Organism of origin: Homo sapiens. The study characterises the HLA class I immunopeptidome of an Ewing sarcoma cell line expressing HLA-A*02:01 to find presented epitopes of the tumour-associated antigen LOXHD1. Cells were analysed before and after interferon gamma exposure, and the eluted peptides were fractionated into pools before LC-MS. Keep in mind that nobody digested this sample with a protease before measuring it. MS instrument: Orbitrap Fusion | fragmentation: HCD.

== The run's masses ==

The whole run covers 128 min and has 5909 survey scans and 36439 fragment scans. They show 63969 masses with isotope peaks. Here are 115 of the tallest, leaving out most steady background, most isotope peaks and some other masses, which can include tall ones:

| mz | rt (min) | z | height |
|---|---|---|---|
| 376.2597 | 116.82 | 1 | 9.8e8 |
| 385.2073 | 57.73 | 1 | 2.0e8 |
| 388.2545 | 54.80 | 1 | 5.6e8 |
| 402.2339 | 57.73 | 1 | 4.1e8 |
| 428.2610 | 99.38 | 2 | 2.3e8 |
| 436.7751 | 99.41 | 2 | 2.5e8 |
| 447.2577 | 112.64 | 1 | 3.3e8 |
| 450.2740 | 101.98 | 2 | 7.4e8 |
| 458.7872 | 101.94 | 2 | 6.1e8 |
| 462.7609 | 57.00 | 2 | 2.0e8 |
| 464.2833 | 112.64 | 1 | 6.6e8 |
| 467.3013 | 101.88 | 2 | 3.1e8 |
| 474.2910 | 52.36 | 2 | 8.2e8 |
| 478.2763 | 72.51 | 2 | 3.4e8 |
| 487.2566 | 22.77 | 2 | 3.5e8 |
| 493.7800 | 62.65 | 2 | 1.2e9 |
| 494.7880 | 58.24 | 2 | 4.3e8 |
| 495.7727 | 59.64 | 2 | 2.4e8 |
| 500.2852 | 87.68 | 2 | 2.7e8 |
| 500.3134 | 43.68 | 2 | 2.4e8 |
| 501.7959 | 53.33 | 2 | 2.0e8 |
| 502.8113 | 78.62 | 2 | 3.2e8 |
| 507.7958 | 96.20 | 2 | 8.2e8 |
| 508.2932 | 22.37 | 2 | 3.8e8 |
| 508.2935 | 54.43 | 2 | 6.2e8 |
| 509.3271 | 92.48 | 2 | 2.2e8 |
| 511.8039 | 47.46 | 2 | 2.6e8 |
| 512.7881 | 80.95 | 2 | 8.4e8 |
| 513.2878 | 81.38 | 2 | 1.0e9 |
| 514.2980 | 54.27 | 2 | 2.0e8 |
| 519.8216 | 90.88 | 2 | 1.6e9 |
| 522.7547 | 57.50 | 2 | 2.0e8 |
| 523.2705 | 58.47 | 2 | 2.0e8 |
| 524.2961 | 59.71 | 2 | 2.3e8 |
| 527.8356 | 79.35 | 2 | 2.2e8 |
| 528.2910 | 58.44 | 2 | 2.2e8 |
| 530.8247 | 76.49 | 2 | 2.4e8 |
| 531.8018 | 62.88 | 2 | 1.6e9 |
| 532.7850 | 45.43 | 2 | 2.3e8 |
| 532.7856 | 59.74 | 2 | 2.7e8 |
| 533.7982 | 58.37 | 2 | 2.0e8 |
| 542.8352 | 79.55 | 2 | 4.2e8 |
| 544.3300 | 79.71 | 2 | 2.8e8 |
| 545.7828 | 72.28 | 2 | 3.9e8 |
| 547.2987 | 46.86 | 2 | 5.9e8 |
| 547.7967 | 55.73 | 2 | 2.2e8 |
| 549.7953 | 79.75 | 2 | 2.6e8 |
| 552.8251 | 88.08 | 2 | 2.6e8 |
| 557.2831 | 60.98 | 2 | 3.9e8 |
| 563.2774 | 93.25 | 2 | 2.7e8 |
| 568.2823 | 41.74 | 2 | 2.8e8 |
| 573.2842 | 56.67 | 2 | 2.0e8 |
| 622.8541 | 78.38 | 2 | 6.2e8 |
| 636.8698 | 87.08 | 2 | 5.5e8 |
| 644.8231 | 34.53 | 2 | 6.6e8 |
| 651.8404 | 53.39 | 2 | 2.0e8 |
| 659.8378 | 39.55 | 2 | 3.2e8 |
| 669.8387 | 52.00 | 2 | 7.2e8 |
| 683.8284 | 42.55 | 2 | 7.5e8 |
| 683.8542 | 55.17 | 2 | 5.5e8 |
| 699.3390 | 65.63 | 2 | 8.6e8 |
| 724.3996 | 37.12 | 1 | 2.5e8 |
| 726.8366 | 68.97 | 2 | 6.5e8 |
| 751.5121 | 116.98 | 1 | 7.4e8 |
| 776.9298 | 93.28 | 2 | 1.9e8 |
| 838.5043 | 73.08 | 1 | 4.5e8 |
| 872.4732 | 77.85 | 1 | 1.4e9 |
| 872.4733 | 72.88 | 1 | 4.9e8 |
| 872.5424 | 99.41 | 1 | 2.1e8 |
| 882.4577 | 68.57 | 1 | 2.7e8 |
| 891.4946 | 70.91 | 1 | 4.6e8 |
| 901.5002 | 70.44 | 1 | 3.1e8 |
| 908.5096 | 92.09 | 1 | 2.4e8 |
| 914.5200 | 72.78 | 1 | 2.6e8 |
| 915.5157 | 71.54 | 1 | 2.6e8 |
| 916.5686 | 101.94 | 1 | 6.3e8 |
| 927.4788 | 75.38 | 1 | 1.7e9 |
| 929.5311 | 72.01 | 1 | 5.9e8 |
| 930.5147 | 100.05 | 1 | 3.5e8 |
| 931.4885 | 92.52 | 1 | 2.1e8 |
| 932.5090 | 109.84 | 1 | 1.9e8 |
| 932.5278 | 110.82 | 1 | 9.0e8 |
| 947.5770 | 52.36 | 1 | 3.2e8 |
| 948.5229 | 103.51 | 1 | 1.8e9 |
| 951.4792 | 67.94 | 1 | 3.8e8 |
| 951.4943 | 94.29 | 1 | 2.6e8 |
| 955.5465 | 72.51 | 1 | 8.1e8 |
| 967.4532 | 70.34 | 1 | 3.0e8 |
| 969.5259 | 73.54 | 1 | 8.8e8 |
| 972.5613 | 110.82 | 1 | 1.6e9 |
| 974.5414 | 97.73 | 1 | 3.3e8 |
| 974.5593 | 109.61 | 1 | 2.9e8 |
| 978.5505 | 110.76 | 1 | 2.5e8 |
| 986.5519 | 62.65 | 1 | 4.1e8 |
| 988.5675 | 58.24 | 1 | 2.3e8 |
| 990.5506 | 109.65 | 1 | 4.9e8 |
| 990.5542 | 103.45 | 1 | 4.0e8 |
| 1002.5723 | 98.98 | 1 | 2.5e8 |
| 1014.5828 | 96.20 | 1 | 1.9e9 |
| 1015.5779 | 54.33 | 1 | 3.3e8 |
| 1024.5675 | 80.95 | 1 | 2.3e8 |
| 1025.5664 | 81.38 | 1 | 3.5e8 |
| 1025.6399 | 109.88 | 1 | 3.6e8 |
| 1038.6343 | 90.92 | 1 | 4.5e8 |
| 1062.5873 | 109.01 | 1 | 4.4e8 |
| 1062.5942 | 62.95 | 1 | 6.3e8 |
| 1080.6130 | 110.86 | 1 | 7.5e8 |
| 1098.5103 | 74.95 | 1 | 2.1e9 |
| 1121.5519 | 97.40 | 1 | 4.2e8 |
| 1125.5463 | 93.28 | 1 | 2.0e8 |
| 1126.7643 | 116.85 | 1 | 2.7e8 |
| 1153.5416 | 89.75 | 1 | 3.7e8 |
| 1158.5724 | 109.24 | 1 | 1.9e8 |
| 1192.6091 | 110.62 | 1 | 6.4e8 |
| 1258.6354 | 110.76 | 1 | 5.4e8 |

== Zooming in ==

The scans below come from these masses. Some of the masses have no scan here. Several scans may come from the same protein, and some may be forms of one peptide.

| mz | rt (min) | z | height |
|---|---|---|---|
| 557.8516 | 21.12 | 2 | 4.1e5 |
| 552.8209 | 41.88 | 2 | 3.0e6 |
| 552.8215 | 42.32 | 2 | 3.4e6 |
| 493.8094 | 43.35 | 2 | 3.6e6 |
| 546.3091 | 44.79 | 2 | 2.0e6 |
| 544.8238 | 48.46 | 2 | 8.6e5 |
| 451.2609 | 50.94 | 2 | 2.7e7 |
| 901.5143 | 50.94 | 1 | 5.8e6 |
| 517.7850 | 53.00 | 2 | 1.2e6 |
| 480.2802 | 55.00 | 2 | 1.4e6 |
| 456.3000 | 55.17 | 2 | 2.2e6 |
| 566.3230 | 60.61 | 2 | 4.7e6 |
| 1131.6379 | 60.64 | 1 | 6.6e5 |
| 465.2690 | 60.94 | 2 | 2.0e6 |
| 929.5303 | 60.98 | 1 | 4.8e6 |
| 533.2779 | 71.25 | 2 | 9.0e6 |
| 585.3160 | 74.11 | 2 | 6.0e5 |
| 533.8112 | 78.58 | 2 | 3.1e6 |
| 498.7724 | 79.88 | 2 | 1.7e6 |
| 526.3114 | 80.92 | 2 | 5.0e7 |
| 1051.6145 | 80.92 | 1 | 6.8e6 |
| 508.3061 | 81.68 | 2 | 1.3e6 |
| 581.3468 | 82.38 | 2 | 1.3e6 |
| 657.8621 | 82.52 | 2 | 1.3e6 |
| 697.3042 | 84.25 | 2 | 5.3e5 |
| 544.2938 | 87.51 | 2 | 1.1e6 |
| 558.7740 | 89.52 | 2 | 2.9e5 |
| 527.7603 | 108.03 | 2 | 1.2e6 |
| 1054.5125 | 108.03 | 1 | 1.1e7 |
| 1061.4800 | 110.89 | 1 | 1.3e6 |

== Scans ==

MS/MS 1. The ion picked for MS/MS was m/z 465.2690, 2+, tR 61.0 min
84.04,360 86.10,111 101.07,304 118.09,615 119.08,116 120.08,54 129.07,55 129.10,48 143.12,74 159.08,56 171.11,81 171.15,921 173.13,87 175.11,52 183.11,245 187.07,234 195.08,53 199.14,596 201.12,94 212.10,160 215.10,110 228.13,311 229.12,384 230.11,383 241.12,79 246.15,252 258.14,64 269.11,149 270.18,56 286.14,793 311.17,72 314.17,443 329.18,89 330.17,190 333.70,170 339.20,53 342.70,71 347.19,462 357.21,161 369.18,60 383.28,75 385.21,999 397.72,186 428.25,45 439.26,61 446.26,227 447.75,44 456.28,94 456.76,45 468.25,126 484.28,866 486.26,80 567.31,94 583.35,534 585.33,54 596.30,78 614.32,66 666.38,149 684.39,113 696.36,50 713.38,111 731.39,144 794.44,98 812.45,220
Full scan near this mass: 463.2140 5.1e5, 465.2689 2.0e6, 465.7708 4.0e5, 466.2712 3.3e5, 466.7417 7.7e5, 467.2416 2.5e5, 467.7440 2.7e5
Fragment assignments:
118.09  y1 +V
246.15  y2 +Q
347.19  y3 +T
446.26  y4 +V
731.39  y7 +DAV
199.14  b2 +VV
314.17  b3 +D
385.21  b4 +A
484.28  b5 +V
583.35  b6 +V
684.39  b7 +T
812.45  b8 +Q
228.13  y2-H2O
229.12  y2-NH3
329.18  y3-H2O
330.17  y3-NH3
428.25  y4-H2O
713.38  y7-H2O
666.38  b7-H2O
794.44  b8-H2O
171.15  a2
357.21  a4
456.28  a5
456.76  precursor-NH3++
143.12  internal-AV-CO
159.08  internal-DA-CO
171.11  internal-AV
173.13  internal-VT-CO
183.11  internal-VT-H2O
187.07  internal-DA
201.12  internal-VT
212.10  internal-TQ-H2O
215.10  internal-VD
230.11  internal-TQ
270.18  internal-AVV
286.14  internal-VDA
84.04  imm. Q-NH3
101.07  imm. Q
Top candidate: VVDAVVTQV
Match probability: 0.99

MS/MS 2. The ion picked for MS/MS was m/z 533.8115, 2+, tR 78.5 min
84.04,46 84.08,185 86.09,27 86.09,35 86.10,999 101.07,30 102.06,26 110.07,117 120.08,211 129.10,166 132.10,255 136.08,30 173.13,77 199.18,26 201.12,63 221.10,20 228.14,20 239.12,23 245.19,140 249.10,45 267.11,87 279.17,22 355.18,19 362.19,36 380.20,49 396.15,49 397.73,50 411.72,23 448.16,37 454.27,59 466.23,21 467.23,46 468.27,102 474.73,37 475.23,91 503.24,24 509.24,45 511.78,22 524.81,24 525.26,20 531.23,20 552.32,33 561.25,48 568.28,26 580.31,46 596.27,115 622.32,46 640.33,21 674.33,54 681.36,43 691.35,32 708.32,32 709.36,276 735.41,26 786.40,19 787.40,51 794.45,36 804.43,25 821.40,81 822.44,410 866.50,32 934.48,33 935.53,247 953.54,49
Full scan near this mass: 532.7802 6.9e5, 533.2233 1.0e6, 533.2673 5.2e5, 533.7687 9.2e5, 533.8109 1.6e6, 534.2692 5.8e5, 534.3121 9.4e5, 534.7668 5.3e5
Fragment assignments:
132.10  y1 +L
245.19  y2 +L
866.50  y7
953.54  y8 +S
201.12  b2 +IS
580.31  b5 +LEH
709.36  b6 +E
355.18  b6++
822.44  b7 +I
411.72  b7++
935.53  b8 +L
468.27  b8++
735.41  y6-H2O
691.35  b6-H2O
804.43  b7-H2O
173.13  a2
552.32  a5
681.36  a6
794.45  a7
524.81  precursor-H2O++
239.12  internal-EH-CO
249.10  internal-EH-H2O
267.11  internal-EH
362.19  internal-LEH-H2O
380.20  internal-LEH
396.15  internal-EHE
467.23  internal-SLEH
509.24  internal-LEHE
84.04  imm. E-H2O
86.10  imm. L/I
102.06  imm. E
110.07  imm. H
Top candidate: ISLEHEILL
Match probability: 0.95

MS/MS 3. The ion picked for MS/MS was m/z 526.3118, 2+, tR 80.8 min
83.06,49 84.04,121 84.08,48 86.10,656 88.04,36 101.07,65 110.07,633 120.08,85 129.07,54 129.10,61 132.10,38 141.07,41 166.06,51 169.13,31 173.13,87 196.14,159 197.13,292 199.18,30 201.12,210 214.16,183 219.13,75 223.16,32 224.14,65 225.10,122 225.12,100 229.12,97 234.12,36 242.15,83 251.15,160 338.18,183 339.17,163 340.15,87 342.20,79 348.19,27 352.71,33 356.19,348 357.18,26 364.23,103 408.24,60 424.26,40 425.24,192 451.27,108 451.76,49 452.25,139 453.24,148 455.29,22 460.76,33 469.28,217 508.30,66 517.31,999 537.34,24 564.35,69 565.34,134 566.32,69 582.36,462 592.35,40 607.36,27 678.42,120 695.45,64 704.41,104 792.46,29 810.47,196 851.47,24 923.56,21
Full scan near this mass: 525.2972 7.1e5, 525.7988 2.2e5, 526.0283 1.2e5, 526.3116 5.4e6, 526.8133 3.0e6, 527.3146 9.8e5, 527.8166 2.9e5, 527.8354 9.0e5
Fragment assignments:
132.10  y1 +L
219.13  y2 +S
356.19  y3 +H
469.28  y4 +I
582.36  y5 +I
695.45  y6 +I
810.47  y7 +D
923.56  y8 +L
242.15  b2 +QL
357.18  b3 +D
460.76  b8++
201.12  y2-H2O
338.18  y3-H2O
451.27  y4-H2O
564.35  y5-H2O
792.46  y7-H2O
224.14  b2-H2O
225.12  b2-NH3
339.17  b3-H2O
340.15  b3-NH3
452.25  b4-H2O
453.24  b4-NH3
565.34  b5-H2O
566.32  b5-NH3
678.42  b6-H2O
408.24  b7-H2O++
451.76  b8-H2O++
101.07  a1
214.16  a2
517.31  precursor-H2O++
223.16  internal-IH-CO
225.10  internal-HS
229.12  internal-LD
251.15  internal-IH
342.20  internal-LDI
364.23  internal-IIH
455.29  internal-LDII
84.04  imm. Q-NH3
86.10  imm. L/I
88.04  imm. D
110.07  imm. H
Top candidate: QLDIIIHSL
Match probability: 0.99

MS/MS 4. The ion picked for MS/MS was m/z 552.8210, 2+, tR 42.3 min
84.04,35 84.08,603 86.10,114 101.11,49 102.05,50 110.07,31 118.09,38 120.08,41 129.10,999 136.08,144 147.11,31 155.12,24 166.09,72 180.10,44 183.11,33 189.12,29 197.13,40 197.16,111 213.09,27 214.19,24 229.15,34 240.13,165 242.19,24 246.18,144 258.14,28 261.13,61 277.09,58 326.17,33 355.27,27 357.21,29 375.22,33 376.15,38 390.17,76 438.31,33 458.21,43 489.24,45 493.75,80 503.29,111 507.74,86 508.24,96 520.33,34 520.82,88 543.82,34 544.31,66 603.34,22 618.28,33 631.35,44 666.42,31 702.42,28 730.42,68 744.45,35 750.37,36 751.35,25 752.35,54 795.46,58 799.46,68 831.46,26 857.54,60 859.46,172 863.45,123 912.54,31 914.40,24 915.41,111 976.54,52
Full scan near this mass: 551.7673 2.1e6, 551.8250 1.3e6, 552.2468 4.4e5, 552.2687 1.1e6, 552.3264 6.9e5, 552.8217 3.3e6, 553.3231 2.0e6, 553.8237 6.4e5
Fragment assignments:
118.09  y1 +V
246.18  y2 +K
375.22  y3 +E
750.37  y6 +M[+15.9949]EV
863.45  y7 +L
976.54  y8 +I
242.19  b2 +KI
355.27  b3 +L
631.35  b5 +M[+15.9949]E
730.42  b6 +V
859.46  b7 +E
229.15  y2-NH3
357.21  y3-H2O
799.46  y7-CH4SO
912.54  y8-CH4SO
438.31  b4-CH4SO
666.42  b6-CH4SO
795.46  b7-CH4SO
101.11  a1
214.19  a2
702.42  a6
831.46  a7
520.82  precursor-CH4SO++
543.82  precursor-H2O++
544.31  precursor-NH3++
376.15  internal-M[+15.9949]EV
390.17  internal-LM[+15.9949]E
489.24  internal-LM[+15.9949]EV
84.04  imm. E-H2O
84.08  imm. K-NH3
86.10  imm. L/I
102.05  imm. E
Top candidate: KILM[+15.9949]EVEKV
Match probability: 0.99

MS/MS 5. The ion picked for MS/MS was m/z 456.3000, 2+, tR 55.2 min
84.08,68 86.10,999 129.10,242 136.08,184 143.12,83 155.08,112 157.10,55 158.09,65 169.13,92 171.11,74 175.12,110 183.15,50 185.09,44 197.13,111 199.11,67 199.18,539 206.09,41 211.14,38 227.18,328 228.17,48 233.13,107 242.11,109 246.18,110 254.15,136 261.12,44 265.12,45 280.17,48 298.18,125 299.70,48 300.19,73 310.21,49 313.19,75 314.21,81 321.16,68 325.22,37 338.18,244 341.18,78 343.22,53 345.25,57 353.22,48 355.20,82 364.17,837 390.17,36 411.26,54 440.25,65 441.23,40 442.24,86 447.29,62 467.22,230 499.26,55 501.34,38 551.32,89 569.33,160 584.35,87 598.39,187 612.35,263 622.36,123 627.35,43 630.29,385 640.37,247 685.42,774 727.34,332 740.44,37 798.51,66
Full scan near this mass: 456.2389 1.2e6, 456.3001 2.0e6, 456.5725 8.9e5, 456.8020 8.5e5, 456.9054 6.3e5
Fragment assignments:
246.18  y2 +KV
345.25  y3 +V
501.34  y5 +GV
598.39  y6 +P
299.70  y6++
685.42  y7 +S
343.22  y7++
798.51  y8 +I
227.18  b2 +II
314.21  b3 +S
411.26  b4 +P
228.17  y2-H2O
199.18  a2
447.29  precursor-H2O++
242.11  internal-SPG
254.15  internal-PGV
280.17  internal-ISP-H2O
298.18  internal-ISP
341.18  internal-SPGV
353.22  internal-PGVV
84.08  imm. K-NH3
86.10  imm. L/I
Top candidate: IISPGVVKV
Match probability: 0.99

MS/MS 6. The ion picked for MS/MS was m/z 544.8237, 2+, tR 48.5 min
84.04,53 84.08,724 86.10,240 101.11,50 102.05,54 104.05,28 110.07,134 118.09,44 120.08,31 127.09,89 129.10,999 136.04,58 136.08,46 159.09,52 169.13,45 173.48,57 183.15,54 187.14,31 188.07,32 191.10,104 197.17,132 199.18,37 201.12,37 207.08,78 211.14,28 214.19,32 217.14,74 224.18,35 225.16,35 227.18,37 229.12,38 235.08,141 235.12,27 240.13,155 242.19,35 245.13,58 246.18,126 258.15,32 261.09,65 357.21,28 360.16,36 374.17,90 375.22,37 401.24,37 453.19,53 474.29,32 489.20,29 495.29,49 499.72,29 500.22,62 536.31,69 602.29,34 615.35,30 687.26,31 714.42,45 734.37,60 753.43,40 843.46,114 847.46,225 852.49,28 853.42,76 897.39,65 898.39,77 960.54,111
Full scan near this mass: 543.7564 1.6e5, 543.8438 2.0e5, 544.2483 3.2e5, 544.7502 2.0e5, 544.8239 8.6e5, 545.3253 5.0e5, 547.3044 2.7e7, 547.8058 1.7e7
Against scan 4, the neutral mass is about 15.99 Da lighter. The peaks in common include scan 4's b2, y1, y2 and y3. Moved by the same mass: scan 4's b5 to 615.35, b6 to 714.42, b7 to 843.46, y6 to 734.37, y7 to 847.46.
Fragment assignments:
118.09  y1 +V
246.18  y2 +K
375.22  y3 +E
474.29  y4 +V
734.37  y6 +ME
847.46  y7 +L
960.54  y8 +I
242.19  b2 +KI
615.35  b5 +LME
714.42  b6 +V
843.46  b7 +E
357.21  y3-H2O
224.18  b2-H2O
225.16  b2-NH3
101.11  a1
214.19  a2
536.31  precursor-NH3++
360.16  internal-MEV
374.17  internal-LME
489.20  internal-MEVE
84.04  imm. E-H2O
84.08  imm. K-NH3
86.10  imm. L/I
102.05  imm. E
104.05  imm. M
Top candidate: KILMEVEKV
Match probability: 0.99

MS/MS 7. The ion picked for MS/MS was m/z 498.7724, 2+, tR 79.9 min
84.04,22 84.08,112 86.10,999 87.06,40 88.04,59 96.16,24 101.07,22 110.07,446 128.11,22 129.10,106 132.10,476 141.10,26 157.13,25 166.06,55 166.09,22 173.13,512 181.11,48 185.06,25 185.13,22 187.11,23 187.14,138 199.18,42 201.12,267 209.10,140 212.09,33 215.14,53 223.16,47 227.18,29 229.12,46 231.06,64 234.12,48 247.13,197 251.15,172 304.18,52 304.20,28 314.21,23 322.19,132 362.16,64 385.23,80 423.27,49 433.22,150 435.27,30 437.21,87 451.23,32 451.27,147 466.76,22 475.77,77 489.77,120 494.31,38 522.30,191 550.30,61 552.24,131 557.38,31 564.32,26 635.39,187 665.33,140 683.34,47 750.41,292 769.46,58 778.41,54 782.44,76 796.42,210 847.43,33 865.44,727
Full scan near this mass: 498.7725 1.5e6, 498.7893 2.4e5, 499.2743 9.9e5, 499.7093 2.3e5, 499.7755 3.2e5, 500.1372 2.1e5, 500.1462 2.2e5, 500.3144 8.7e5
Fragment assignments:
132.10  y1 +L
247.13  y2 +D
362.16  y3 +D
683.34  y6 +HAL
796.42  y7 +I
201.12  b2 +SL
314.21  b3 +I
451.27  b4 +H
522.30  b5 +A
635.39  b6 +L
750.41  b7 +D
865.44  b8 +D
433.22  b8++
229.12  y2-H2O
665.33  y6-H2O
778.41  y7-H2O
847.43  b8-H2O
173.13  a2
423.27  a4
494.31  a5
489.77  precursor-H2O++
157.13  internal-AL-CO
181.11  internal-HA-CO
185.13  internal-AL
199.18  internal-LI-CO
209.10  internal-HA
223.16  internal-IH-CO
227.18  internal-LI
231.06  internal-DD
251.15  internal-IH
322.19  internal-IHA
435.27  internal-LIHA
437.21  internal-HALD
86.10  imm. L/I
88.04  imm. D
110.07  imm. H
Top candidate: SLIHALDDL
Match probability: 0.99

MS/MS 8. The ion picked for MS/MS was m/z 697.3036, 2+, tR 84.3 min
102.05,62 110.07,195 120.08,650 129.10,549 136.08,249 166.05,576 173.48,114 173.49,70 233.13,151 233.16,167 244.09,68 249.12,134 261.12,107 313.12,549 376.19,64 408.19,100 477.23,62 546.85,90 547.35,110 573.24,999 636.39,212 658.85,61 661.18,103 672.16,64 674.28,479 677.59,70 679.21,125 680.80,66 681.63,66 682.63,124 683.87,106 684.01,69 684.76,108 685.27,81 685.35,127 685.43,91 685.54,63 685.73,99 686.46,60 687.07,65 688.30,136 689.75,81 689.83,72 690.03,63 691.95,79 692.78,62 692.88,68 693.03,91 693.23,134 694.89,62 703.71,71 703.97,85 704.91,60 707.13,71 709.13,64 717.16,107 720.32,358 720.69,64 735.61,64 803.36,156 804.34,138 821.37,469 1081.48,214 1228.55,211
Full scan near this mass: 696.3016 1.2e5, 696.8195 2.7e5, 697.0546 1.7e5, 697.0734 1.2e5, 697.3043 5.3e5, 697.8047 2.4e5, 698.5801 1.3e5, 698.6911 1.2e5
Fragment assignments:
166.05  y1 +M[+15.9949]
313.12  y2 +F
573.24  y4 +PY
674.28  y5 +T
376.19  b3 +FLD
477.23  b4 +T
720.32  b6 +NE
821.37  b7 +T
1081.48  b9 +PY
1228.55  b10 +F
249.12  y2-CH4SO
803.36  b7-H2O
804.34  b7-NH3
233.16  a2
688.30  precursor-H2O++
233.13  internal-PY-CO
244.09  internal-NE
261.12  internal-PY
408.19  internal-PYF
102.05  imm. E
120.08  imm. F
136.08  imm. Y
Top candidate: FLDTNETPYFM[+15.9949]
Match probability: 0.99

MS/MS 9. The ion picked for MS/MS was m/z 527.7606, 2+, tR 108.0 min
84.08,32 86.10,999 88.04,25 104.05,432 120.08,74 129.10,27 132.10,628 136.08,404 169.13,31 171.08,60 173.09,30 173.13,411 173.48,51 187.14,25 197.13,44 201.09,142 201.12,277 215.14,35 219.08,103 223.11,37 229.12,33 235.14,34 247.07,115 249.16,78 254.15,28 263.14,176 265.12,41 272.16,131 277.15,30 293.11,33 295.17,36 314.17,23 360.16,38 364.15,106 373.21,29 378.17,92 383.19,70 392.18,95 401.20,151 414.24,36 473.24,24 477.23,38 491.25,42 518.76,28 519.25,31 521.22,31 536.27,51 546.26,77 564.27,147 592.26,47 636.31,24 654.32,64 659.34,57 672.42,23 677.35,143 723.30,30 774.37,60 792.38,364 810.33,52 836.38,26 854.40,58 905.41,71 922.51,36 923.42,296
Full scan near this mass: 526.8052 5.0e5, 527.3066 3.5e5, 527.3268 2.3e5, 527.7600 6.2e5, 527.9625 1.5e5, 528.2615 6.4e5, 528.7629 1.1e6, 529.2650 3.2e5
Fragment assignments:
132.10  y1 +I
263.14  y2 +M
378.17  y3 +D
491.25  y4 +I
654.32  y5 +Y
854.40  y7 +AE
201.12  b2 +SL
272.16  b3 +A
401.20  b4 +E
564.27  b5 +Y
677.35  b6 +I
792.38  b7 +D
923.42  b8 +M
360.16  y3-H2O
473.24  y4-H2O
636.31  y5-H2O
836.38  y7-H2O
254.15  b3-H2O
383.19  b4-H2O
546.26  b5-H2O
659.34  b6-H2O
774.37  b7-H2O
905.41  b8-H2O
173.13  a2
373.21  a4
536.27  a5
518.76  precursor-H2O++
519.25  precursor-NH3++
173.09  internal-AE-CO
201.09  internal-AE
219.08  internal-DM-CO
229.12  internal-ID
247.07  internal-DM
249.16  internal-YI-CO
265.12  internal-EY-CO
277.15  internal-YI
293.11  internal-EY
314.17  internal-LAE
364.15  internal-AEY
392.18  internal-YID
477.23  internal-LAEY
521.22  internal-EYID
86.10  imm. L/I
88.04  imm. D
104.05  imm. M
136.08  imm. Y
Top candidate: SLAEYIDMI
Match probability: 0.99

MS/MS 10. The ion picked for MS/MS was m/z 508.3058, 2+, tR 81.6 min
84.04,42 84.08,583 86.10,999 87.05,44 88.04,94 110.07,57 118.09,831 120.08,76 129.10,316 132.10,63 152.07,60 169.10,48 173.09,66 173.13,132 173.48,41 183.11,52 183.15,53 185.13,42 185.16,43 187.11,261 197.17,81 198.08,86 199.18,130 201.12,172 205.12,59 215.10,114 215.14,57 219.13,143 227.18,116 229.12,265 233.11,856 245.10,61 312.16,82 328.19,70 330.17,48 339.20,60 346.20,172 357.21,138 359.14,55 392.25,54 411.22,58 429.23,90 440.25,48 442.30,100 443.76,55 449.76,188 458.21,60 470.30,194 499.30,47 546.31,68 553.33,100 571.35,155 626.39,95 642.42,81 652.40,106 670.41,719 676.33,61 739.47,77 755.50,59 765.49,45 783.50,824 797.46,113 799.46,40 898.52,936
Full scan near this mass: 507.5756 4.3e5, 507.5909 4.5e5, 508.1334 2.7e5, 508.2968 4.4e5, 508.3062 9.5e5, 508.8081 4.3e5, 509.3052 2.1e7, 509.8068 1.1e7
Fragment assignments:
118.09  y1 +V
233.11  y2 +D
346.20  y3 +L
546.31  y5 +TV
357.21  b3 +KLD
470.30  b4 +I
571.35  b5 +T
670.41  b6 +V
783.50  b7 +L
392.25  b7++
898.52  b8 +D
449.76  b8++
215.10  y2-H2O
328.19  y3-H2O
339.20  b3-H2O
553.33  b5-H2O
652.40  b6-H2O
765.49  b7-H2O
442.30  a4
642.42  a6
755.50  a7
499.30  precursor-H2O++
173.13  internal-TV-CO
183.11  internal-TV-H2O
201.12  internal-TV
215.14  internal-IT
229.12  internal-LD
312.16  internal-DIT-H2O
330.17  internal-DIT
429.23  internal-DITV
84.08  imm. K-NH3
86.10  imm. L/I
88.04  imm. D
Top candidate: KLDITVLDV
Match probability: 0.99

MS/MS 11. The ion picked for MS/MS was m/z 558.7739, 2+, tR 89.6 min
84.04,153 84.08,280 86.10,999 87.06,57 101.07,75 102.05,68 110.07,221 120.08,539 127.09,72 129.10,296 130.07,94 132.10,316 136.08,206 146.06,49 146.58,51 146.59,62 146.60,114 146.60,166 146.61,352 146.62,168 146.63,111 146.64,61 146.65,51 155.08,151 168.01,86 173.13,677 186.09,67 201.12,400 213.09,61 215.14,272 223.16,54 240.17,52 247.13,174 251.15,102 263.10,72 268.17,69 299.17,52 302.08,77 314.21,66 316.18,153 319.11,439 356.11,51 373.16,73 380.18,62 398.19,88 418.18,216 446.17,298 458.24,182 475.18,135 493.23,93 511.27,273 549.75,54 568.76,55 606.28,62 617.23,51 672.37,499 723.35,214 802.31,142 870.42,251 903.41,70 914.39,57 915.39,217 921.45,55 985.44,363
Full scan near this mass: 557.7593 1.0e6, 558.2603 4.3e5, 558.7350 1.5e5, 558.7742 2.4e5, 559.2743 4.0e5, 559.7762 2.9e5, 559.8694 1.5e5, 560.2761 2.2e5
Fragment assignments:
132.10  y1 +L
247.13  y2 +D
606.28  y5 +PDF
251.15  b2 +HL
398.19  b3 +M[+15.9949]
511.27  b4 +L
723.35  b6 +PD
870.42  b7 +F
985.44  b8 +D
493.23  b8++
380.18  b3-H2O
921.45  b8-CH4SO
223.16  a2
475.18  internal-PDFD
86.10  imm. L/I
110.07  imm. H
120.08  imm. F
Top candidate: HLM[+15.9949]LPDFDL
Match probability: 0.99

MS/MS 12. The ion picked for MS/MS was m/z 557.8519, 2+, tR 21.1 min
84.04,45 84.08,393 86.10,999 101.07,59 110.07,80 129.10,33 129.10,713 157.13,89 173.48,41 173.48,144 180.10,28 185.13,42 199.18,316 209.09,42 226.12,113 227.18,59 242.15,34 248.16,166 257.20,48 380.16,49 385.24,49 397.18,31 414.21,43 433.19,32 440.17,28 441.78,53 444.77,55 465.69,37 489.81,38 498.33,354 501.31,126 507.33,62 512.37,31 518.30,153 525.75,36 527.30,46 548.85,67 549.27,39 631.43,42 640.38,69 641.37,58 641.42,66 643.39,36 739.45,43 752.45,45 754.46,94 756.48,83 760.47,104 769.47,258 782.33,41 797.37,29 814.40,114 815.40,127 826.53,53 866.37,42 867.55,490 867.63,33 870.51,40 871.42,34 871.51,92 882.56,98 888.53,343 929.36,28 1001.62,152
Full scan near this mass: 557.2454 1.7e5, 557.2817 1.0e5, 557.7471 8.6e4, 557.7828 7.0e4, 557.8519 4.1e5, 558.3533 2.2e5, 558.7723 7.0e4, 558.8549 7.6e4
Fragment assignments:
248.16  y2 +KT
631.43  y5 +RVK
760.47  y6 +E
888.53  y7 +Q
444.77  y7++
1001.62  y8 +L
501.31  y8++
227.18  b2 +IL
640.38  b5 +QER
739.45  b6 +V
867.55  b7 +K
498.33  b8++ +K
870.51  y7-H2O
871.51  y7-NH3
489.81  b8-NH3++
199.18  a2
548.85  precursor-H2O++
242.15  internal-LQ
257.20  internal-KK
414.21  internal-QER
512.37  internal-RVKK
527.30  internal-LQER
84.04  imm. E-H2O
84.08  imm. K-NH3
86.10  imm. L/I
101.07  imm. Q
Top candidate: ILQERVKKT
Match probability: 0.99

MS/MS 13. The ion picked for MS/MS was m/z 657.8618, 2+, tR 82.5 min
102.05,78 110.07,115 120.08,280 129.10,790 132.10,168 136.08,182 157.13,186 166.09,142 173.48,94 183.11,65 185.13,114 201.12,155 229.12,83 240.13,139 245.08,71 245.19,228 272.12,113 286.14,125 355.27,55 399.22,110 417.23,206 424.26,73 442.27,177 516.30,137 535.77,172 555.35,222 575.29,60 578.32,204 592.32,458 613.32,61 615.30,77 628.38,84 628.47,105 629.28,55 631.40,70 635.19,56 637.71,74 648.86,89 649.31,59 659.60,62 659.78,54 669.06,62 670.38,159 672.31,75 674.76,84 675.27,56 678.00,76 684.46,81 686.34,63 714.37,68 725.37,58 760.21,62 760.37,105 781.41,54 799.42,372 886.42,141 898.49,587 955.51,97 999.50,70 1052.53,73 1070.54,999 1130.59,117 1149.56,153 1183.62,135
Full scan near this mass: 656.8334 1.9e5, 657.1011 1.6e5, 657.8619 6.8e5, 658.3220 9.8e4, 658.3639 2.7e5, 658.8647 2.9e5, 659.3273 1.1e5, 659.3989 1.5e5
Fragment assignments:
132.10  y1 +L
245.19  y2 +L
417.23  y4 +GD
516.30  y5 +V
760.37  y7 +DE
1130.59  y10 +KEI
185.13  b2 +AL
442.27  b4 +KE
555.35  b5 +I
670.38  b6 +D
799.42  b7 +E
898.49  b8 +V
955.51  b9 +G
1070.54  b10 +D
535.77  b10++
1183.62  b11 +L
592.32  b11++
399.22  y4-H2O
424.26  b4-H2O
781.41  b7-H2O
1052.53  b10-H2O
157.13  a2
648.86  precursor-H2O++
201.12  internal-ID-CO
229.12  internal-ID
245.08  internal-DE
272.12  internal-VGD
286.14  internal-EVG
102.05  imm. E
Top candidate: ALKEIDEVGDLL
Match probability: 0.99

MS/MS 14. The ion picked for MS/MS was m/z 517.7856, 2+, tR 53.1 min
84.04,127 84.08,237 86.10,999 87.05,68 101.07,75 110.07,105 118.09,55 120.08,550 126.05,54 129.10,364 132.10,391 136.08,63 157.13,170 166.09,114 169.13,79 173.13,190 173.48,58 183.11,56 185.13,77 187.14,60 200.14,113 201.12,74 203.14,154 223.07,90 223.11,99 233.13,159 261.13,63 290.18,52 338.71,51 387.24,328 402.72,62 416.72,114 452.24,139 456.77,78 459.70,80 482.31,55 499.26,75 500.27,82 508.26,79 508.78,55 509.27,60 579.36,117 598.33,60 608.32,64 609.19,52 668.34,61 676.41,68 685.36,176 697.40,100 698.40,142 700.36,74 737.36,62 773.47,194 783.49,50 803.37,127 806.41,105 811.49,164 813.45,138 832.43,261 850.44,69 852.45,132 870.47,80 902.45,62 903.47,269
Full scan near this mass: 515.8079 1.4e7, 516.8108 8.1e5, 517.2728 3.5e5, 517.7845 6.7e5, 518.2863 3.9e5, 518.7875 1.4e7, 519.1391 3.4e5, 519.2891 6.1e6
Fragment assignments:
132.10  y1 +L
203.14  y2 +A
685.36  b6
832.43  b7 +F
416.72  b7++
903.47  b8 +A
452.24  b8++
185.13  y2-H2O
668.34  b6-NH3
508.78  precursor-H2O++
509.27  precursor-NH3++
84.04  imm. Q-NH3
84.08  imm. K-NH3
86.10  imm. L/I
87.05  imm. N
101.07  imm. Q
120.08  imm. F
Top candidate: KLSQNNFAL
Match probability: 0.85

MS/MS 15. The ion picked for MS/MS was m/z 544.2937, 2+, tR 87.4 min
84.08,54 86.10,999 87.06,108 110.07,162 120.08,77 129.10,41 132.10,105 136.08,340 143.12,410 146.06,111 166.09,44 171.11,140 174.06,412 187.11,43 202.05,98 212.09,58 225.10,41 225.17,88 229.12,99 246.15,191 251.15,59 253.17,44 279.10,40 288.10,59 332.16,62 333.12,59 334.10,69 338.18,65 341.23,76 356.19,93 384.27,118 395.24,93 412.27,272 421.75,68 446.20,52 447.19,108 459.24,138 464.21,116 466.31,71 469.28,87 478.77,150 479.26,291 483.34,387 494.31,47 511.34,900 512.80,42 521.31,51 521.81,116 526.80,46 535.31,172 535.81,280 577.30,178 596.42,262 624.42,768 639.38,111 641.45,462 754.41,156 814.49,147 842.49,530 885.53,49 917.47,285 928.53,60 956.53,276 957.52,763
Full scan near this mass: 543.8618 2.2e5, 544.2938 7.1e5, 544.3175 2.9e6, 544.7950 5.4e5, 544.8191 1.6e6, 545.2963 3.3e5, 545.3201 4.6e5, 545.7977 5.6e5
Fragment assignments:
132.10  y1 +I
356.19  y3 +HS
469.28  y4 +L
639.38  y6 +GI
754.41  y7 +D
917.47  y8 +Y
459.24  y8++
171.11  b2 +GI
338.18  y3-H2O
143.12  a2
86.10  imm. L/I
110.07  imm. H
136.08  imm. Y
Top candidate: GIYDGILHSI
Match probability: 0.99

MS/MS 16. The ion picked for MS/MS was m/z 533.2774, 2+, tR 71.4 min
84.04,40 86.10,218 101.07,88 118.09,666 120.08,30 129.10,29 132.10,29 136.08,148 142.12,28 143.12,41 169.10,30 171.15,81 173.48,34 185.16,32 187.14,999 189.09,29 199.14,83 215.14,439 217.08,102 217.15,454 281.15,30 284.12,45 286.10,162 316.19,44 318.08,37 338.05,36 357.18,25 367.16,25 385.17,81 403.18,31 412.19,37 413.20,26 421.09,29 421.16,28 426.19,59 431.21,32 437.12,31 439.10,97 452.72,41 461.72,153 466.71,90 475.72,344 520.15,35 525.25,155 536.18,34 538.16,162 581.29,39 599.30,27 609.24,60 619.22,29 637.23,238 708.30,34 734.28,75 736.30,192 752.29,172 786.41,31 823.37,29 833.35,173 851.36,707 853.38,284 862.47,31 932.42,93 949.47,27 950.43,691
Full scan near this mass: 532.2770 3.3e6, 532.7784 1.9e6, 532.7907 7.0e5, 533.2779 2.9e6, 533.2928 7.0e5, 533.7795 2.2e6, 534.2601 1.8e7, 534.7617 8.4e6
Fragment assignments: no assignments
Top candidate: unknown

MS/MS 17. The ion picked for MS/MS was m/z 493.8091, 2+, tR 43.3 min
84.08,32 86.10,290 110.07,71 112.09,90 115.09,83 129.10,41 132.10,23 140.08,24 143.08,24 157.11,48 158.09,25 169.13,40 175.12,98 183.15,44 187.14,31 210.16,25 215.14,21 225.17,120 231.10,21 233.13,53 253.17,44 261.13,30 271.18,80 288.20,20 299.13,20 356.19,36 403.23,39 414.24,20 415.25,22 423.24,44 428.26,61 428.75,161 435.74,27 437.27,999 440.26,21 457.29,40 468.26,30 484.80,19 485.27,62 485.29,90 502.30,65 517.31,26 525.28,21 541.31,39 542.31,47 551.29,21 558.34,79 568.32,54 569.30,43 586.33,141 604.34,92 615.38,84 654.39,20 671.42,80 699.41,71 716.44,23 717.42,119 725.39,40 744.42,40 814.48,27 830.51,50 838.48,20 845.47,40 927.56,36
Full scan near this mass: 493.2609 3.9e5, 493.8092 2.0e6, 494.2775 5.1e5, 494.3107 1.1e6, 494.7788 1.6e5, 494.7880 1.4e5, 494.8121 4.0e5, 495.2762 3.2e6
Fragment assignments: no assignments
Top candidate: not identified
Part of the spectrum fits: AATEIVERV, charge 2, m/z 494.28; its peaks: b2 143.08, y3 403.23, y4 502.30, y5 615.38, y6 744.42, y7 845.47

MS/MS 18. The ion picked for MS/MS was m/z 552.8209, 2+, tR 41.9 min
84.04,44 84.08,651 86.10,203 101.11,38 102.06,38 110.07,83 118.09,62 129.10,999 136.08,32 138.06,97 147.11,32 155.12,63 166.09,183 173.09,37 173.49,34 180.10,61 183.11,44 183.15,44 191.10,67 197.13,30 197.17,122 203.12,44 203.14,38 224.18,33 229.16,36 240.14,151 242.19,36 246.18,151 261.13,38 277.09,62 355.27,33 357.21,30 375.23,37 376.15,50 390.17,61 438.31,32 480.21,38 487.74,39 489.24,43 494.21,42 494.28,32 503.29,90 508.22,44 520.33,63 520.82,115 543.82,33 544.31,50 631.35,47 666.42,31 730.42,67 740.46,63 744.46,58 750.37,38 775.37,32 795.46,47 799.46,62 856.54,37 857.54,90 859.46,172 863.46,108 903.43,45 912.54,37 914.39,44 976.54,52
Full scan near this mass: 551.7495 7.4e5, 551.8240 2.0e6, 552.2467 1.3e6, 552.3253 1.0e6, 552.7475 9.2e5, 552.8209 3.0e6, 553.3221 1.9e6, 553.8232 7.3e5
Same precursor as scan 4 and at about the same time. Recurring here: that scan's b6, b7, y1, y2, y3, y6, y7 and y8.
Fragment assignments:
118.09  y1 +V
246.18  y2 +K
375.23  y3 +E
750.37  y6 +M[+15.9949]EV
863.46  y7 +L
976.54  y8 +I
242.19  b2 +KI
355.27  b3 +L
631.35  b5 +M[+15.9949]E
730.42  b6 +V
859.46  b7 +E
494.28  b8++ +K
229.16  y2-NH3
357.21  y3-H2O
799.46  y7-CH4SO
912.54  y8-CH4SO
224.18  b2-H2O
438.31  b4-CH4SO
666.42  b6-CH4SO
795.46  b7-CH4SO
101.11  a1
520.82  precursor-CH4SO++
543.82  precursor-H2O++
544.31  precursor-NH3++
376.15  internal-M[+15.9949]EV
390.17  internal-LM[+15.9949]E
489.24  internal-LM[+15.9949]EV
84.04  imm. E-H2O
84.08  imm. K-NH3
86.10  imm. L/I
102.06  imm. E
Top candidate: KILM[+15.9949]EVEKV
Match probability: 0.99

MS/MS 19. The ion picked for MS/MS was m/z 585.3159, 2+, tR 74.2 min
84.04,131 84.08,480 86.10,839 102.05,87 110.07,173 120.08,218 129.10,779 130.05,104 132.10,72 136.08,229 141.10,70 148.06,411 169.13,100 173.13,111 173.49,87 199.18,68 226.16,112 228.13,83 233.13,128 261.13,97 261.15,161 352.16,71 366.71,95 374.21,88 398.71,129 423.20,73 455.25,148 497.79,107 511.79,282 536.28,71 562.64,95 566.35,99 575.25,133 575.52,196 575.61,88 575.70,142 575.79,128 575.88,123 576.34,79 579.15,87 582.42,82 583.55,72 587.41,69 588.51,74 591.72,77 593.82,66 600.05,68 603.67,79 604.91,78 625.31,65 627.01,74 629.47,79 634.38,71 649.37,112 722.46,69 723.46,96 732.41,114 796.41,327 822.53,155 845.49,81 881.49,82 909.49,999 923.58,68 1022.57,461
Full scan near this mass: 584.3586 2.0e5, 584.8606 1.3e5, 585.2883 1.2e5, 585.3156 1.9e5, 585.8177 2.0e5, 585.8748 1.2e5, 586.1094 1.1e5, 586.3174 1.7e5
Fragment assignments:
148.06  y1 +E
261.15  y2 +I
261.13  b2 +M[+15.9949]L
374.21  b3 +L
796.41  b7
398.71  b7++
909.49  b8 +L
455.25  b8++
1022.57  b9 +I
511.79  b9++
130.05  y1-H2O
732.41  b7-CH4SO
845.49  b8-CH4SO
233.13  a2
881.49  a8
352.16  internal-HVD
423.20  internal-AHVD
84.04  imm. E-H2O
86.10  imm. L/I
102.05  imm. E
110.07  imm. H
Top candidate: M[+15.9949]LLAHVDLIE
Match probability: 0.98

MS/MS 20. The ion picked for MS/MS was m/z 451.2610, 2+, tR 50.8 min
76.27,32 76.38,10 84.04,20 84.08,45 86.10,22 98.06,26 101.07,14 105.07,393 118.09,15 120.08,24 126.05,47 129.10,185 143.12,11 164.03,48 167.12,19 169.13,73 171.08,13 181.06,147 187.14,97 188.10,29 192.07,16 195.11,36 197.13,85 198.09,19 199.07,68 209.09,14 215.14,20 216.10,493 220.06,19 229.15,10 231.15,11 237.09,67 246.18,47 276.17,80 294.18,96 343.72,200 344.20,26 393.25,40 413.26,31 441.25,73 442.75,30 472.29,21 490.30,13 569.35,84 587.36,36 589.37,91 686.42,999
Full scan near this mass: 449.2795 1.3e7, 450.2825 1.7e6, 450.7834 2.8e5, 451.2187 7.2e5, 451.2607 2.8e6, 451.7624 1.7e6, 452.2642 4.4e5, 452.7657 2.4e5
Fragment assignments:
118.09  y1 +V
246.18  y2 +K
393.25  y3 +F
589.37  y5 +PV
686.42  y6 +P
343.72  y6++
216.10  b2 +SQ
229.15  y2-NH3
198.09  b2-H2O
199.07  b2-NH3
188.10  a2
442.75  precursor-NH3++
167.12  internal-PP-CO
169.13  internal-PV-CO
195.11  internal-PP
197.13  internal-PV
276.17  internal-FK
294.18  internal-PPV
344.20  internal-PVF
441.25  internal-PPVF
472.29  internal-PVFK
569.35  internal-PPVFK
84.04  imm. Q-NH3
84.08  imm. K-NH3
101.07  imm. Q
120.08  imm. F
Top candidate: SQPPVFKV
Match probability: 0.99

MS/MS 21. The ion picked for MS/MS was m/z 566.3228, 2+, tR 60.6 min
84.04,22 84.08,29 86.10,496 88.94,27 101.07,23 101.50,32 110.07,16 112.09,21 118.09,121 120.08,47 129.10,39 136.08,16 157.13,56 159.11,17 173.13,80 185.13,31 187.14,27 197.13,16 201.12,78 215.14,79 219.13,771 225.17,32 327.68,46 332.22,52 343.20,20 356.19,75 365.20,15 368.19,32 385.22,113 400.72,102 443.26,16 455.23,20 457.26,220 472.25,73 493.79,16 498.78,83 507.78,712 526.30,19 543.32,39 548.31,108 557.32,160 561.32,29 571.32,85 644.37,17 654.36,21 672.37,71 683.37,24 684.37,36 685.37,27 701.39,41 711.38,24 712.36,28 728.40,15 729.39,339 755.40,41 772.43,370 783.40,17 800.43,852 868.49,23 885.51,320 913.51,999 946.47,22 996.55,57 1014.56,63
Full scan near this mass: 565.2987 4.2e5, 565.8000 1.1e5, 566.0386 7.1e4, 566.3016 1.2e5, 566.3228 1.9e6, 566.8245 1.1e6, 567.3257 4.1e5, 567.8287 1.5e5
Fragment assignments:
118.09  y1 +V
219.13  y2 +T
332.22  y3 +I
561.32  y6 +TGA
385.22  b3 +RID
472.25  b4 +S
571.32  b5 +V
672.37  b6 +T
729.39  b7 +G
365.20  b7++
800.43  b8 +A
400.72  b8++
913.51  b9 +I
457.26  b9++
1014.56  b10 +T
507.78  b10++
201.12  y2-H2O
368.19  b3-NH3
455.23  b4-NH3
654.36  b6-H2O
327.68  b6-H2O++
711.38  b7-H2O
712.36  b7-NH3
356.19  b7-H2O++
783.40  b8-NH3
996.55  b10-H2O
498.78  b10-H2O++
543.32  a5
644.37  a6
701.39  a7
772.43  a8
885.51  a9
557.32  precursor-H2O++
157.13  internal-AI-CO
185.13  internal-AI
187.14  internal-IT-CO
197.13  internal-IT-H2O
215.14  internal-IT
343.20  internal-TGAI
86.10  imm. L/I
112.09  imm. R-NH3
Top candidate: RIDSVTGAITV
Match probability: 0.99

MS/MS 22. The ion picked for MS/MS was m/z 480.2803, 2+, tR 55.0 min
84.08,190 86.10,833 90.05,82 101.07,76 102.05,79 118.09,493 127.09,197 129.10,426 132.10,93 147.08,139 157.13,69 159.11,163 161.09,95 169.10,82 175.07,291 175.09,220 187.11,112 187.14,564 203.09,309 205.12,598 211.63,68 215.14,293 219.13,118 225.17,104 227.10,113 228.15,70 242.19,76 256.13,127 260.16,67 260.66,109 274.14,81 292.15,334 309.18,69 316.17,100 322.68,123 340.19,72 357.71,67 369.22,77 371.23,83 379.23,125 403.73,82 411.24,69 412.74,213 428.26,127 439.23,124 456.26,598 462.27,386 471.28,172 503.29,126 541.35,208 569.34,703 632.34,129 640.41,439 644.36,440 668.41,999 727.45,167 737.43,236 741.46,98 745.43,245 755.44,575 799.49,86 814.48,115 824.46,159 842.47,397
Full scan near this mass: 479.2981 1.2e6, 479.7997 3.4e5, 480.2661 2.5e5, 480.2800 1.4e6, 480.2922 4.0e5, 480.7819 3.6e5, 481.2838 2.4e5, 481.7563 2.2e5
Fragment assignments:
118.09  y1 +V
205.12  y2 +S
292.15  y3 +S
456.26  b4
569.34  b5 +L
668.41  b6 +V
755.44  b7 +S
842.47  b8 +S
187.11  y2-H2O
274.14  y3-H2O
439.23  b4-NH3
737.43  b7-H2O
369.22  b7-H2O++
824.46  b8-H2O
412.74  b8-H2O++
428.26  a4
541.35  a5
640.41  a6
727.45  a7
814.48  a8
147.08  internal-SS-CO
175.07  internal-SS
86.10  imm. L/I
102.05  imm. E
Top candidate: RIGELVSSV
Match probability: 0.99

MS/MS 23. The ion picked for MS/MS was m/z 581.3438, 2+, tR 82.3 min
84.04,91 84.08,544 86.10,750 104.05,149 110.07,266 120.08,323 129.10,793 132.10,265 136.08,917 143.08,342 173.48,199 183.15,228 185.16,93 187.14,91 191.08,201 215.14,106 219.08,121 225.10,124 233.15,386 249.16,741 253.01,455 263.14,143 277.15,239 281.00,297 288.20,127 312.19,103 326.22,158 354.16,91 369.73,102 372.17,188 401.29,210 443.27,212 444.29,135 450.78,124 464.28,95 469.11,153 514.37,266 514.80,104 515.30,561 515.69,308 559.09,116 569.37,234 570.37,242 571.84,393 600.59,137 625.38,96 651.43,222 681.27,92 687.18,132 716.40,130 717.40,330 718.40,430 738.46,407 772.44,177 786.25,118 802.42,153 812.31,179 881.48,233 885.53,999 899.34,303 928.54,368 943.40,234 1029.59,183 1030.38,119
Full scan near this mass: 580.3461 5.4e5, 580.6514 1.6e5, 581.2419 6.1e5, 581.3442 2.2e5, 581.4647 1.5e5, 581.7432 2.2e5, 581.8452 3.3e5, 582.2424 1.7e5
Fragment assignments:
132.10  y1 +L
288.20  y2 +R
401.29  y3 +L
514.37  y4 +I
651.43  y5 +H
326.22  y5++
738.46  y6 +S
369.73  y6++
885.53  y7 +F
443.27  y7++
277.15  b2 +YI
249.16  a2
354.16  internal-FSH-H2O
372.17  internal-FSH
86.10  imm. L/I
110.07  imm. H
120.08  imm. F
136.08  imm. Y
Top candidate: YIFSHILRL
Match probability: 0.99

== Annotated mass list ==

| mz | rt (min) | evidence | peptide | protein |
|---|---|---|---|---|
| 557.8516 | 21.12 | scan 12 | ILQERVKKT | XRCC5 |
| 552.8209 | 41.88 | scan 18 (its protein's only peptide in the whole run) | KILM[+15.9949]EVEKV | LUC7L (rests on one peptide) |
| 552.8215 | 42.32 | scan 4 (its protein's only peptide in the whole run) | KILM[+15.9949]EVEKV | LUC7L (rests on one peptide) |
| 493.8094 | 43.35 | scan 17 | unlabelled | - |
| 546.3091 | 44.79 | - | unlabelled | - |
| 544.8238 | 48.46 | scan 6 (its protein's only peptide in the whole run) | KILMEVEKV | LUC7L (rests on one peptide) |
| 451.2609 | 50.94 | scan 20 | SQPPVFKV | TRIM28 |
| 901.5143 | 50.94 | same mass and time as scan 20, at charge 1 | SQPPVFKV | TRIM28 |
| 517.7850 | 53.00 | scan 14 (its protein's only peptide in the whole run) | KLSQNNFAL | VDAC3 (rests on one peptide) |
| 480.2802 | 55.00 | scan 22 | RIGELVSSV | FAT4 |
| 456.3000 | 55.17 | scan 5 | IISPGVVKV | GALNT13 |
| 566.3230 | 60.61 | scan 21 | RIDSVTGAITV | FAT4 |
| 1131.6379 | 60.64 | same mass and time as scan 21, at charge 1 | RIDSVTGAITV | FAT4 |
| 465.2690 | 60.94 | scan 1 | VVDAVVTQV | POLR2G |
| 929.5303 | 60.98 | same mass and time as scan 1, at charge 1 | VVDAVVTQV | POLR2G |
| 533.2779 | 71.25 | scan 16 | unlabelled | - |
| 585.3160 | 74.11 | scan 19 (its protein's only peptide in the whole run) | M[+15.9949]LLAHVDLIE | POLR2L (rests on one peptide) |
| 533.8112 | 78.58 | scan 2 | ISLEHEILL | POLR2G |
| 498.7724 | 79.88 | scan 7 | SLIHALDDL | XRCC5 |
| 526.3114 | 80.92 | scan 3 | QLDIIIHSL | XRCC5 |
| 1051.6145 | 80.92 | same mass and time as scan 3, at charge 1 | QLDIIIHSL | XRCC5 |
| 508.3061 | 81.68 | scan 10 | KLDITVLDV | FAT4 |
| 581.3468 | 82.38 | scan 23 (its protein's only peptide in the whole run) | YIFSHILRL | DICER1 (rests on one peptide) |
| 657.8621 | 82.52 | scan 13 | ALKEIDEVGDLL | SPTLC2 |
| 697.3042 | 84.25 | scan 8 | FLDTNETPYFM[+15.9949] | XRCC5 |
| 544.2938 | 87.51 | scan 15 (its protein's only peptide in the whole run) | GIYDGILHSI | MAGEB6B (or a close relative) (rests on one peptide) |
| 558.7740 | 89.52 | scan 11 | HLM[+15.9949]LPDFDL | XRCC5 |
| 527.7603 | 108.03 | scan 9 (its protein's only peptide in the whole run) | SLAEYIDMI | IFT46 (rests on one peptide) |
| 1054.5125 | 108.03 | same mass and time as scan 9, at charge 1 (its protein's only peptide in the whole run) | SLAEYIDMI | IFT46 (rests on one peptide) |
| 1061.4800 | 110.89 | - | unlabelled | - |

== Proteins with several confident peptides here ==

- Scans 1 and 2: 2 peptides of DNA-directed RNA polymerase II subunit RPB7 (POLR2G, P62487). These scans cover residues 5-13 and 84-92 of its 172 residues.
- Scans 3, 7, 8, 11 and 12: 5 peptides of X-ray repair cross-complementing protein 5 (XRCC5, P13010). These scans cover residues 82-90, 146-154, 267-275, 379-387 and 623-633 of its 732 residues.
- Scans 10, 21 and 22: 3 peptides of Protocadherin Fat 4 (FAT4, Q6V0I7). These scans cover residues 1329-1337, 2203-2213 and 2654-2662 of its 4981 residues.